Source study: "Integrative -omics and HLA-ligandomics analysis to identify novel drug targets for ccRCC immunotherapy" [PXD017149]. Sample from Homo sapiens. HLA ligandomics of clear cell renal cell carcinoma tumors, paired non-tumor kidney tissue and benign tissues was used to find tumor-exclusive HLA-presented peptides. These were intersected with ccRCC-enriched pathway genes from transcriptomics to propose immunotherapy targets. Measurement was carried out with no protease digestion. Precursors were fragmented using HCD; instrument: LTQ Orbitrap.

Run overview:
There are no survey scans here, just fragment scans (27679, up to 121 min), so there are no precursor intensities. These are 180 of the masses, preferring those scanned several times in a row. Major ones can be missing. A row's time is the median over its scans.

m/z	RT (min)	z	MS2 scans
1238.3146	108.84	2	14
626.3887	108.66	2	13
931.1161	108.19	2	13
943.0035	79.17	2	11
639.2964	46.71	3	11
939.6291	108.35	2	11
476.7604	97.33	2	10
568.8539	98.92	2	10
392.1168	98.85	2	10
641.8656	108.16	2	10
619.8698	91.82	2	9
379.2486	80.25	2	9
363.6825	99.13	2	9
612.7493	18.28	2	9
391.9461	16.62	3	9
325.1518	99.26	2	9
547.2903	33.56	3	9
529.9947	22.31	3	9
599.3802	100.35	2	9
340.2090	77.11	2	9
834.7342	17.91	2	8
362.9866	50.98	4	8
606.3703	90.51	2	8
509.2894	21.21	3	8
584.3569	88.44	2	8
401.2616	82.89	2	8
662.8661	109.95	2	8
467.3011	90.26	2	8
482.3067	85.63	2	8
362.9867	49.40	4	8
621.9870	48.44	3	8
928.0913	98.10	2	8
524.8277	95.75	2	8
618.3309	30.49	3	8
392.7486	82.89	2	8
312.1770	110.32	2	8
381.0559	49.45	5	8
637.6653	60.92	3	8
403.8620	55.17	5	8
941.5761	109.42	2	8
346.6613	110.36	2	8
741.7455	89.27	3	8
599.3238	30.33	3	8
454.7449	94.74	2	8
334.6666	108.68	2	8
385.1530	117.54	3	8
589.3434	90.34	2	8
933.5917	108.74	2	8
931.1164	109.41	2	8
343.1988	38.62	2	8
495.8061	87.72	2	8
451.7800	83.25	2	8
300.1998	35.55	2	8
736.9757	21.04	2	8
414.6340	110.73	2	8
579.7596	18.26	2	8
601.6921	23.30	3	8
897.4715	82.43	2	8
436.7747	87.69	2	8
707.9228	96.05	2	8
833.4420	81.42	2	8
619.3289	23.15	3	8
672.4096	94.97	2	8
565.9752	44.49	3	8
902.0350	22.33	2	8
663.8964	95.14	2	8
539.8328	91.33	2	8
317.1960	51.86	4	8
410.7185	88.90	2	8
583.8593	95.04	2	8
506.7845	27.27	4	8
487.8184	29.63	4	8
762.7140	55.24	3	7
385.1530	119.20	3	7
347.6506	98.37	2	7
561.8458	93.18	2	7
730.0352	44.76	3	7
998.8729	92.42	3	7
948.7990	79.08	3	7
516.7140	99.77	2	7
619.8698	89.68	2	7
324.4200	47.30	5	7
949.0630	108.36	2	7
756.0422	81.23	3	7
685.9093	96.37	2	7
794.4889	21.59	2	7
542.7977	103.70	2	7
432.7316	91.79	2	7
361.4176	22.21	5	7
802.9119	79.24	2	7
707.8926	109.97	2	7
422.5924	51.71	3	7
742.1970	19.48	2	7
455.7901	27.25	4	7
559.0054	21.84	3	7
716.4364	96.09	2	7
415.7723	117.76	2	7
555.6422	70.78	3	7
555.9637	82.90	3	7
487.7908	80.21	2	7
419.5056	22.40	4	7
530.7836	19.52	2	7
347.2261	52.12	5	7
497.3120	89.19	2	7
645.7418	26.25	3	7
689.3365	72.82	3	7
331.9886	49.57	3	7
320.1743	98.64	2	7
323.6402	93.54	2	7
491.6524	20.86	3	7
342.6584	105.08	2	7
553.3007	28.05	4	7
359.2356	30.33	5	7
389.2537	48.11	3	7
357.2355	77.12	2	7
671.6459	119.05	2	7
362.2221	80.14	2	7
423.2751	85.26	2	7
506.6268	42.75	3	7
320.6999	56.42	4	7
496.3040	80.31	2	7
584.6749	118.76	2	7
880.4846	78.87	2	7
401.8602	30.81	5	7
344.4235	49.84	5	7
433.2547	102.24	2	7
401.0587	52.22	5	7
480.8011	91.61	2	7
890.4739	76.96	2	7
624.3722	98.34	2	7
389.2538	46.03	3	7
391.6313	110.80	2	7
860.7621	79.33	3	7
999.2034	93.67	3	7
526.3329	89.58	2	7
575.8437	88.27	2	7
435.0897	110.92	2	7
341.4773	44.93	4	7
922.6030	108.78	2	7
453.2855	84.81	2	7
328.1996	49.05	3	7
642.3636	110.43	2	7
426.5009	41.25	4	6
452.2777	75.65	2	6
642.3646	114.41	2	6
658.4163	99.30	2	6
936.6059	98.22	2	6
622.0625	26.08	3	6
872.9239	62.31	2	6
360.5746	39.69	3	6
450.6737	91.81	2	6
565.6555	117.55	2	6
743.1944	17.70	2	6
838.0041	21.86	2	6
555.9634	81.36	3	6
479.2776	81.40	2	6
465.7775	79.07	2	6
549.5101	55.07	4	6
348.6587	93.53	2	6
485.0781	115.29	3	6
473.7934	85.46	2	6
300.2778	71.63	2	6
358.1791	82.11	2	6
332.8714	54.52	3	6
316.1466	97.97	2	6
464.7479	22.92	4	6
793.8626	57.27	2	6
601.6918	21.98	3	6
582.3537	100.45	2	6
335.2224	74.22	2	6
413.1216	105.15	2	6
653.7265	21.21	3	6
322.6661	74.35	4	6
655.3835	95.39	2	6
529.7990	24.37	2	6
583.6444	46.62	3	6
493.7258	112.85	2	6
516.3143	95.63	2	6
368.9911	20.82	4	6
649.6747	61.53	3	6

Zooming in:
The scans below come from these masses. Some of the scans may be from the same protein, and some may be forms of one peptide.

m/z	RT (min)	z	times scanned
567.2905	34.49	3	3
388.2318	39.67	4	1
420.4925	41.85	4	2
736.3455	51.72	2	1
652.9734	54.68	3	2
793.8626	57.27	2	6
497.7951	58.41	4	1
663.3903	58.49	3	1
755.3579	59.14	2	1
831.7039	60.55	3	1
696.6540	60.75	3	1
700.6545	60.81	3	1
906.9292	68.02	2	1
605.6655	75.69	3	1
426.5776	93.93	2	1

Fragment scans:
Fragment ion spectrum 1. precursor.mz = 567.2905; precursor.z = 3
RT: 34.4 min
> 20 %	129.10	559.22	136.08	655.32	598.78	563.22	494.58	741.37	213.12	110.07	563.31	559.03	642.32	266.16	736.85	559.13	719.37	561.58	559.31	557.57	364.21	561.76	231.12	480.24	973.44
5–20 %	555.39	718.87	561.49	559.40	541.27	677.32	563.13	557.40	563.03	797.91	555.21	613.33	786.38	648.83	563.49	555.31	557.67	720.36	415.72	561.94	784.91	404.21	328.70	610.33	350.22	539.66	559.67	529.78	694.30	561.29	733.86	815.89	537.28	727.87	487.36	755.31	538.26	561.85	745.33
Peak assignments: 110.07 Imm-H, 136.08 Imm-Y, 266.16 b2+, 328.70 b5++, 364.21 b6++, 404.21 y4+, 415.72 b7++, 480.24 b8++, 529.78 b9++, 541.27 y5+, 561.29 precursor-H2O+++, 642.32 y6+, 648.83 b11++, 741.37 b13++, 786.38 y14++, 797.91 b14++, 973.44 y9+
Peptide matches: {"KHKVYACEVTHQGLS": 0.99}
Source protein: Immunoglobulin kappa constant (IGKC, P01834) (or a close relative)

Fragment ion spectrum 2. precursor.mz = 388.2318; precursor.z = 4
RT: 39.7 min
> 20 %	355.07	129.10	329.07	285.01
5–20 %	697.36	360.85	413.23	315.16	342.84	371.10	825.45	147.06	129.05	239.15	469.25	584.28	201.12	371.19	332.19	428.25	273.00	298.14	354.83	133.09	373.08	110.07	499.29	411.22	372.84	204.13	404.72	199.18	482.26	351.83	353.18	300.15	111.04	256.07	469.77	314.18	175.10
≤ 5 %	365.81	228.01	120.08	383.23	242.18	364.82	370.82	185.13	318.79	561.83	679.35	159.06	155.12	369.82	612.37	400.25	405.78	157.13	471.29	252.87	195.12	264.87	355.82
Peak assignments: 110.07 Imm-H, 129.10 y1-H2O+, 204.13 y2+, 298.14 b3-NH3+, 300.15 internal-ADI, 314.18 y3-H2O+, 315.16 b3+, 332.19 y3+, 371.19 internal-ADIA, 400.25 a4+, 404.72 y7-NH3++, 411.22 b4-NH3+, 413.23 y7++, 428.25 b4+, 469.25 y4+, 469.77 y8++, 471.29 a5+, 482.26 b5-NH3+, 499.29 b5+, 561.83 y10++, 584.28 y5+, 612.37 b6+, 679.35 y6-H2O+, 697.36 y6+, 825.45 y7+
Peptide matches: {"KADIALIKIDHQGK": 0.99}
Source protein: Serine protease HTRA1 (HTRA1, Q92743)

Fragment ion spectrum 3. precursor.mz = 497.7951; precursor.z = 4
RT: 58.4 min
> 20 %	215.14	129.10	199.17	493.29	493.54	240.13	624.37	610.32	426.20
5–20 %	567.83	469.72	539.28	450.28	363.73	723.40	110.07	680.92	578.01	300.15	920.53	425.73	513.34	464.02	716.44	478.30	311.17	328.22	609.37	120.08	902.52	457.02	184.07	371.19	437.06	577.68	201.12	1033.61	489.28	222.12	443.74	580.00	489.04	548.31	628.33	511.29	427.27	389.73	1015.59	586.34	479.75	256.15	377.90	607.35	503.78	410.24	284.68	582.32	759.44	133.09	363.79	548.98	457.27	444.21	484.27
Peak assignments: 110.07 Imm-H, 215.14 y2+, 240.13 b2-H2O+, 300.15 internal-ADI, 311.17 b3-H2O+, 328.22 y3+, 371.19 internal-ADIA, 389.73 y7++, 426.20 b4-H2O+, 427.27 internal-QGKL, 444.21 b4+, 493.29 precursor-H2O++++, 493.54 precursor-NH3++++, 503.78 y9++, 513.34 y5+, 539.28 b5-H2O+, 567.83 y10++, 577.68 y16+++, 578.01 y16+++ iso1, 610.32 b6-H2O+, 624.37 y11++, 628.33 b6+, 680.92 y12++, 716.44 y13++, 723.40 b7-H2O+
Peptide matches: {"EKADIALIKIDHQGKLPV": 0.99}
Source protein: Serine protease HTRA1 (HTRA1, Q92743)

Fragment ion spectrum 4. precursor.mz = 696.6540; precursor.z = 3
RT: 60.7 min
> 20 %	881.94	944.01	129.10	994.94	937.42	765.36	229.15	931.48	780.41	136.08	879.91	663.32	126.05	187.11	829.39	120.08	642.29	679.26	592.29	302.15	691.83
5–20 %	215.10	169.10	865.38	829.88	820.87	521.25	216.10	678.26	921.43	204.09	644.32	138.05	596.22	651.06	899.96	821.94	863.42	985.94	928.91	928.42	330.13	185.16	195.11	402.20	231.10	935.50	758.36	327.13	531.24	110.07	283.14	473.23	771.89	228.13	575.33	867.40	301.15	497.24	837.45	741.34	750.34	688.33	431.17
Peak assignments: 120.08 Imm-F, 187.11 a2+, 215.10 b2+, 330.13 b3+, 431.17 b4+, 521.25 y4+, 592.29 y5+, 642.29 y11++, 663.32 y6+, 691.83 y12++, 765.36 y13++, 820.87 y14-NH3++, 829.39 y14++, 865.38 y8+, 879.91 y15++, 928.42 y16-H2O++, 928.91 y16-NH3++, 937.42 y16++, 985.94 y17-H2O++, 994.94 y17++
Peptide matches: {"VDDTQFVRFDSDAASQRM": 0.99}
Source protein: HLA class I histocompatibility antigen, A alpha chain (HLA-A, P04439)

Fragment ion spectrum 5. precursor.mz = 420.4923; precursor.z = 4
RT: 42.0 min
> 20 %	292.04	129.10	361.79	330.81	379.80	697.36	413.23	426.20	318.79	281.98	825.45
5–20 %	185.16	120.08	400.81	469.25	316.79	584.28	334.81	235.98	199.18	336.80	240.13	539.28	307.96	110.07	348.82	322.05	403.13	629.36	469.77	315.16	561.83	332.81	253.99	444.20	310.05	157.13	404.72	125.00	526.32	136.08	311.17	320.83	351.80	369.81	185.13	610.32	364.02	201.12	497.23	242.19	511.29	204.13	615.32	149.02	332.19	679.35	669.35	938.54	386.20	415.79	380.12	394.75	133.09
Against scan 2, the neutral mass is about 129.04 Da heavier. The peaks in common include scan 2's y3+, y4+, y5+, y6+, y7+, y7++, y8++ and y10++. Moved by the same mass: scan 2's b3+ to 444.20 (b4+ here).
Peak assignments: 110.07 Imm-H, 129.10 y1-H2O+, 204.13 y2+, 240.13 b2-H2O+, 311.17 b3-H2O+, 315.16 y3-NH3+, 332.19 y3+, 404.72 y7-NH3++, 413.23 y7++, 426.20 b4-H2O+, 444.20 b4+, 469.25 y4+, 469.77 y8++, 526.32 y9++, 539.28 b5-H2O+, 561.83 y10++, 584.28 y5+, 610.32 b6-H2O+, 679.35 y6-H2O+, 697.36 y6+, 825.45 y7+, 938.54 y8+
Peptide matches: {"EKADIALIKIDHQGK": 0.99}
Source protein: Serine protease HTRA1 (HTRA1, Q92743)

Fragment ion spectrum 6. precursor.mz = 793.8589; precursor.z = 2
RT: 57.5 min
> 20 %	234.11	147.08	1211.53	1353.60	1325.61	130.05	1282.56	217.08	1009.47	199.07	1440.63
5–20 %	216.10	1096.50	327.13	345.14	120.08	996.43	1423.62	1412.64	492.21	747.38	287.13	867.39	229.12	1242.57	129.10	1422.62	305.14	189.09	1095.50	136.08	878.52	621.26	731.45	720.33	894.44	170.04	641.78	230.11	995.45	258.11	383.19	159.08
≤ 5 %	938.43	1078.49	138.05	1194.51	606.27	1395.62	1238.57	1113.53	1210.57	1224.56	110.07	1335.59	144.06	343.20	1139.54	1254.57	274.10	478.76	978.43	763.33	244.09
Peak assignments: 120.08 Imm-F, 130.05 y1-NH3+, 147.08 y1+, 159.08 internal-AS, 189.09 a2+, 199.07 b2-H2O+, 216.10 y2-H2O+, 217.08 b2+, 230.11 internal-TQ, 234.11 y2+, 258.11 internal-DAA, 274.10 internal-SDA, 287.13 y3-H2O+, 305.14 y3+, 327.13 b3-H2O+, 345.14 b3+, 492.21 b4+, 606.27 b10++, 641.78 b11++, 747.38 b6+, 894.44 b7+, 978.43 y9-H2O+, 996.43 y9+, 1009.47 b8+, 1078.49 b9-H2O+, 1095.50 y10+, 1096.50 b9+, 1194.51 b10-NH3+, 1211.53 b10+, 1224.56 y11-H2O+, 1242.57 y11+, 1254.57 a11+, 1282.56 b11+, 1325.61 a12+, 1335.59 b12-H2O+, 1353.60 b12+, 1412.64 a13+, 1422.62 b13-H2O+, 1423.62 b13-H2O+ iso1, 1440.63 b13+
Peptide matches: {"DTQFVRFDSDAASQ": 0.99}
Source protein: HLA class I histocompatibility antigen, A alpha chain (HLA-A, P04439)

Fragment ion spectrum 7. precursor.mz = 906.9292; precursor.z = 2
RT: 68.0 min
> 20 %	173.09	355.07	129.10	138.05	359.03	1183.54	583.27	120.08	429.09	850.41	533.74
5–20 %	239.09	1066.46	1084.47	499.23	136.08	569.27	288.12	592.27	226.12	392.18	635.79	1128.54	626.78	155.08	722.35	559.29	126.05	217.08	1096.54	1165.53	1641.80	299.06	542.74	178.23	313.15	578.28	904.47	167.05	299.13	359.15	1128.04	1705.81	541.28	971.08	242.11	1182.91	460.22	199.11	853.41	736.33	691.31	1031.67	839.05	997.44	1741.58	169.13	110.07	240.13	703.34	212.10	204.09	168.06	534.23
Peak assignments: 120.08 Imm-F, 136.08 Imm-Y, 155.08 y2-H2O+, 173.09 y2+, 288.12 internal-SEA, 313.15 internal-PQS, 359.15 internal-SEAA, 460.22 b4+, 541.28 b5-H2O+, 559.29 b5+, 703.34 internal-PQSVYQ, 722.35 b6+, 850.41 b7+, 997.44 b8+, 1066.46 b9-H2O+, 1084.47 b9+, 1165.53 b10-H2O+, 1183.54 b10+
Peptide matches: {"FPQSVYQM(ox)SVSEAAVPG": 0.99}
Source protein: Cadherin-11 (CDH11, P55287)

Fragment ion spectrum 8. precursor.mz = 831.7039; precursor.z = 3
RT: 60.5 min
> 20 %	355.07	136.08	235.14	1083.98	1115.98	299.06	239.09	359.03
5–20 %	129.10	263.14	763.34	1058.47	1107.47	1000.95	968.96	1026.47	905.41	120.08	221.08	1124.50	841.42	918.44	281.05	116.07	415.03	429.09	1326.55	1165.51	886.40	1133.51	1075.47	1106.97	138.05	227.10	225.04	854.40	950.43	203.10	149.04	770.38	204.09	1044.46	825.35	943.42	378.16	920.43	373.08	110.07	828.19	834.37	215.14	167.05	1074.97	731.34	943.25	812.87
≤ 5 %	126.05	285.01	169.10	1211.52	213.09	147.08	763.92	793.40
Peak assignments: 116.07 y1+, 120.08 Imm-F, 136.08 Imm-Y, 227.10 y2-H2O+, 235.14 a2+, 263.14 b2+, 378.16 b3+, 763.34 y6+, 770.38 y7-CH4SO+, 812.87 y14++, 834.37 y7+, 841.42 y8-CH4SO+, 854.40 y15-CH4SO++, 886.40 y15++, 905.41 y8+, 918.44 y16-CH4SO++, 950.43 y16++, 968.96 y17-CH4SO++, 1000.95 y17++, 1026.47 y18-CH4SO++, 1058.47 y18++, 1083.98 y19-CH4SO++, 1106.97 y19-H2O++, 1107.47 y10+, 1115.98 y19++, 1133.51 y20-CH4SO++, 1165.51 y20++
Peptide matches: {"YVDDTQFVRFDSDAASQRM(ox)EP": 0.99}
Source protein: HLA class I histocompatibility antigen, A alpha chain (HLA-A, P04439)

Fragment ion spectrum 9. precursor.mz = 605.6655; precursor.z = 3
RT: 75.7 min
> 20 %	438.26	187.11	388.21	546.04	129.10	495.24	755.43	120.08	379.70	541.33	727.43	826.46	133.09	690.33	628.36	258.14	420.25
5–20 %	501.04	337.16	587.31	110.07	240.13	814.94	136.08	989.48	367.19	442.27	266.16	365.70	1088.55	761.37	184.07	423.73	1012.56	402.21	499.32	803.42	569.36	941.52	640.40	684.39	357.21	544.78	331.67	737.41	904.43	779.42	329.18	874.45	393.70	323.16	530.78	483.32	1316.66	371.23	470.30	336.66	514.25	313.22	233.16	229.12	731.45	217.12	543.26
Peak assignments: 110.07 Imm-H, 120.08 Imm-F, 136.08 Imm-Y, 187.11 y2+, 229.12 internal-VE, 240.13 y3-H2O+, 258.14 y3+, 266.16 b2+, 313.22 internal-KIA, 336.66 b5-H2O++, 337.16 b5-NH3++, 357.21 internal-VEK, 371.23 y4+, 393.70 b6-NH3++, 402.21 b6++, 442.27 internal-EKIA, 470.30 internal-VEKI, 495.24 b8++, 499.32 y5+, 543.26 b4+, 544.78 b9++, 628.36 y6+, 690.33 b5+, 727.43 y7+, 779.42 b13++, 803.42 b6+, 814.94 b14++, 874.45 b7+, 941.52 y9+, 989.48 b8+, 1012.56 y10+, 1088.55 b9+, 1316.66 b11+
Peptide matches: {"HKYNFIADVVEKIAPA": 0.99}
Source protein: Serine protease HTRA1 (HTRA1, Q92743)

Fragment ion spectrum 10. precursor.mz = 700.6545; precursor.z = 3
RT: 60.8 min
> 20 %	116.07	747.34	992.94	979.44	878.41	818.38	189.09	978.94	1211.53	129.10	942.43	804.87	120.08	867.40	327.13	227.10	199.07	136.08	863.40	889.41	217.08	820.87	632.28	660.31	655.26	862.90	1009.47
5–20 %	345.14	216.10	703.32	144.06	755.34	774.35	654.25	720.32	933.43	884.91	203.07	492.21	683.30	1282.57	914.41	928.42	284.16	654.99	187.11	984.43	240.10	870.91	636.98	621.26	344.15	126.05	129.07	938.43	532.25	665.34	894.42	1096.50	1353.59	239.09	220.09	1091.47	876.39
Against scan 6, this peptide measures about 513.24 Da heavier. Recurring here: that scan's b2+, b3+, b4+, b8+, b9+, b10+ and b11+. Moved by the same mass, divided by the ion's charge: scan 6's b10++ to 862.90 (b15++ here), y1+ to 660.31 (y5+ here), y2+ to 747.34 (y6+ here), y3+ to 818.38 (y7+ here).
Peak assignments: 116.07 y1+, 120.08 Imm-F, 189.09 a2+, 199.07 b2-H2O+, 203.07 internal-DS, 216.10 internal-SQ, 217.08 b2+, 227.10 y2-H2O+, 327.13 b3-H2O+, 345.14 b3+, 492.21 b4+, 532.25 y4+, 660.31 y5+, 747.34 y6+, 755.34 y13++, 804.87 y14++, 818.38 y7+, 862.90 b15++, 863.40 b15++ iso1, 878.41 y15++, 889.41 y8+, 928.42 b16++, 933.43 y16-H2O++, 942.43 y16++, 984.43 b17-NH3++, 992.94 b17++, 1009.47 b8+, 1091.47 y10+, 1096.50 b9+, 1211.53 b10+, 1282.57 b11+
Peptide matches: {"DTQFVRFDSDAASQRMEP": 0.99}
Source protein: HLA class I histocompatibility antigen, A alpha chain (HLA-A, P04439)

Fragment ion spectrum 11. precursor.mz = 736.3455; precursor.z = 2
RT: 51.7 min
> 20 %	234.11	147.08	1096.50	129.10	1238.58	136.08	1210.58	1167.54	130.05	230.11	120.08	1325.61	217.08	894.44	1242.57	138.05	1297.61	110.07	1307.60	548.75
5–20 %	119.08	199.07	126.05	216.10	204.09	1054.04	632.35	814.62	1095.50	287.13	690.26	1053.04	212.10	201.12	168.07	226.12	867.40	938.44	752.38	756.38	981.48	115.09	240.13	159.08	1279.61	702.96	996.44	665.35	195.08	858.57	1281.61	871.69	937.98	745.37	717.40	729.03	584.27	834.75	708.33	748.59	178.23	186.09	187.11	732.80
Compared with scan 6, the neutral mass is about 115.03 Da lighter. Recurring here: scan 6's y1+, y2+, y9+, y10+ and y11+. Moved by the same mass: scan 6's b3+ to 230.11 (b2+ here), b6+ to 632.35 (b5+ here), b8+ to 894.44 (b7+ here), b9+ to 981.48 (b8+ here), b10+ to 1096.50 (b9+ here).
Peak assignments: 120.08 Imm-F, 130.05 y1-NH3+, 147.08 y1+, 159.08 internal-AS, 212.10 b2-H2O+, 216.10 y2-H2O+, 217.08 y2-NH3+, 230.11 b2+, 234.11 y2+, 287.13 y3-H2O+, 548.75 b9++, 584.27 b10++, 632.35 b5+, 894.44 b7+, 981.48 b8+, 996.44 y9+, 1095.50 y10+, 1096.50 b9+, 1167.54 b10+, 1210.58 a11+, 1238.58 b11+, 1242.57 y11+, 1297.61 a12+, 1307.60 b12-H2O+, 1325.61 b12+
Peptide matches: {"TQFVRFDSDAASQ": 0.99}
Source protein: HLA class I histocompatibility antigen, A alpha chain (HLA-A, P04439)

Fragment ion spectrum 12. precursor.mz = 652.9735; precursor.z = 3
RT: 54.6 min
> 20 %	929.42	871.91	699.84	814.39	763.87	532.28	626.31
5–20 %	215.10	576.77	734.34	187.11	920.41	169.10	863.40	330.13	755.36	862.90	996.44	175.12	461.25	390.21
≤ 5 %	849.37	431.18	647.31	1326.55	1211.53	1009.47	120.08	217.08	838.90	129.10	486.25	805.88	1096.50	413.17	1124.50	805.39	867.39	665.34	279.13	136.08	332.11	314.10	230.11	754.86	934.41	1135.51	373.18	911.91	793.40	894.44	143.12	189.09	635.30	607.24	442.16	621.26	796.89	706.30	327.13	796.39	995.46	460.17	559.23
Compared with scan 4, this peptide measures about 131.04 Da lighter. The peaks in common include that scan's b2+, b3+ and b4+. Shifted by that mass, divided by the ion's charge: scan 4's y4+ to 390.21 (y3+ here), y5+ to 461.25 (y4+ here), y6+ to 532.28 (y5+ here), y8+ to 734.34 (y7+ here), y11++ to 576.77 (y10++ here).
Peak assignments: 120.08 Imm-F, 175.12 y1+, 187.11 a2+, 189.09 internal-DT-CO, 215.10 b2+, 217.08 internal-DT, 230.11 internal-TQ, 314.10 internal-DDT-H2O, 330.13 b3+, 332.11 internal-DDT, 373.18 y3-NH3+, 390.21 y3+, 413.17 b4-H2O+, 431.18 b4+, 460.17 internal-DDTQ, 461.25 y4+, 532.28 y5+, 559.23 b5+, 576.77 y10++, 626.31 y11++, 647.31 y6+, 699.84 y12++, 706.30 b6+, 734.34 y7+, 754.86 y13-H2O++, 755.36 y13-NH3++, 763.87 y13++, 805.88 y14-NH3++, 814.39 y14++, 849.37 y8+, 862.90 y15-H2O++, 863.40 y15-NH3++, 871.91 y15++, 920.41 y16-H2O++, 929.42 y16++, 996.44 y9+, 1135.51 y10-NH3+
Peptide matches: {"VDDTQFVRFDSDAASQR": 0.99}
Source protein: HLA class I histocompatibility antigen, A alpha chain (HLA-A, P04439)

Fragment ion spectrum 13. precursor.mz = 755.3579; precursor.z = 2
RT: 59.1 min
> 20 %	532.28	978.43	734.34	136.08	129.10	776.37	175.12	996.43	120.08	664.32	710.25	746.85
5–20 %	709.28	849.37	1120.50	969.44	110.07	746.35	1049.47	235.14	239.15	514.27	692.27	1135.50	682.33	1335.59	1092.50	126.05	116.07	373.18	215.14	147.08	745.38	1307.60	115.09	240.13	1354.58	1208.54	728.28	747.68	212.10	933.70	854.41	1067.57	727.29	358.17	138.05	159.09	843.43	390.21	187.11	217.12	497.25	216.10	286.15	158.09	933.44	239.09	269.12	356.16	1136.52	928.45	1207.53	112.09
Relative to scan 12, the neutral mass is about 447.20 Da lighter. The peaks in common include scan 12's y1+, y3+, y5+, y7+, y8+ and y9+.
Peak assignments: 112.09 Imm-R-NH3, 120.08 Imm-F, 158.09 y1-NH3+, 175.12 y1+, 216.10 internal-SQ, 286.15 y2-NH3+, 358.17 b3+, 373.18 y3-NH3+, 390.21 y3+, 497.25 b4-NH3+, 514.27 b4+, 532.28 y5+, 734.34 y7+, 746.35 precursor-H2O++, 746.85 precursor-H2O++ iso1, 776.37 b6+, 849.37 y8+, 978.43 b8+, 996.43 y9+, 1049.47 b9+, 1092.50 a10+, 1120.50 b10+, 1135.50 y10-NH3+, 1207.53 b11+, 1208.54 b11+ iso1, 1307.60 a12+, 1335.59 b12+
Peptide matches: {"(pyro)-QFVRFDSDAASQR": 0.99}
Source protein: HLA class I histocompatibility antigen, A alpha chain (HLA-A, P04439)

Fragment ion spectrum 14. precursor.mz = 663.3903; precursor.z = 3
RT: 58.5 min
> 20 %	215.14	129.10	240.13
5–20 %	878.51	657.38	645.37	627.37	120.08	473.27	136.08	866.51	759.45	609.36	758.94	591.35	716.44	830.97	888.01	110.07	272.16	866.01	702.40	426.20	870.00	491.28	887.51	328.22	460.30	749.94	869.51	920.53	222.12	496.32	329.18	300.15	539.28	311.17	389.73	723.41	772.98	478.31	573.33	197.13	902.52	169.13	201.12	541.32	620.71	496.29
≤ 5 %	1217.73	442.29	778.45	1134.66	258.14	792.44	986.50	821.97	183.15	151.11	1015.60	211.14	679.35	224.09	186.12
The same neutral mass as scan 3, at another charge and at about the same time. The peaks in common include that scan's y2+, y3+, y7++ and y13++.
Peak assignments: 110.07 Imm-H, 183.15 internal-LP-CO, 186.12 internal-GK, 197.13 y2-H2O+, 211.14 internal-LP, 215.14 y2+, 240.13 b2-H2O+, 258.14 b2+, 300.15 internal-ADI, 311.17 b3-H2O+, 328.22 y3+, 329.18 b3+, 389.73 y7++, 426.20 b4-H2O+, 539.28 b5-H2O+, 657.38 precursor-H2O+++, 716.44 y13++, 772.98 y14++, 778.45 y7+, 821.97 b15-H2O++, 830.97 b15++, 866.01 y16++, 866.51 y16++ iso1, 878.51 b16-H2O++, 887.51 b16++, 888.01 b16++ iso1, 1134.66 y10+
Peptide matches: {"EKADIALIKIDHQGKLPV": 0.90}
Source protein: Serine protease HTRA1 (HTRA1, Q92743)

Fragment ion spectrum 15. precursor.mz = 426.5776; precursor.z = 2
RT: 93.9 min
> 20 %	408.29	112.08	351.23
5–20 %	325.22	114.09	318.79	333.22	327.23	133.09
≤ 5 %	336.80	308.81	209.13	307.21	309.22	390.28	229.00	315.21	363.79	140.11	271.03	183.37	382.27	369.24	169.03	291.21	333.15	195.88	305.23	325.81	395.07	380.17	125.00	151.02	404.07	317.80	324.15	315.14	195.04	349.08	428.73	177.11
Peak assignments: -
Peptide matches: no confident match

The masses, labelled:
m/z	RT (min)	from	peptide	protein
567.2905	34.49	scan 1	KHKVYACEVTHQGLS	IGKC (or a close relative)
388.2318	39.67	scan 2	KADIALIKIDHQGK	HTRA1
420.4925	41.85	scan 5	EKADIALIKIDHQGK	HTRA1
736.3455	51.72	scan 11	TQFVRFDSDAASQ	HLA-A
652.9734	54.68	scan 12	VDDTQFVRFDSDAASQR	HLA-A
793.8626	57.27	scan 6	DTQFVRFDSDAASQ	HLA-A
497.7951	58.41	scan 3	EKADIALIKIDHQGKLPV	HTRA1
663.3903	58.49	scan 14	EKADIALIKIDHQGKLPV	HTRA1
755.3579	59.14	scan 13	(pyro)-QFVRFDSDAASQR	HLA-A
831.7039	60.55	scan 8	YVDDTQFVRFDSDAASQRM(ox)EP	HLA-A
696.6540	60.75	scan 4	VDDTQFVRFDSDAASQRM	HLA-A
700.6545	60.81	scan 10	DTQFVRFDSDAASQRMEP	HLA-A
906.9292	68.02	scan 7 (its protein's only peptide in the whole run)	FPQSVYQM(ox)SVSEAAVPG	CDH11 (rests on one peptide)
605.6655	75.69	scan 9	HKYNFIADVVEKIAPA	HTRA1
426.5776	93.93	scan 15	unknown	-

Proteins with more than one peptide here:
- Scans 2, 3, 5, 9 and 14: 4 peptides of Serine protease HTRA1 (HTRA1, Q92743). These scans cover residues 167-182 and 247-264 of its 480 residues.
- Scans 4, 6, 8, 10, 11, 12 and 13: 7 peptides of HLA class I histocompatibility antigen, A alpha chain (HLA-A, P04439). These scans cover residues 51-71 of its 365 residues.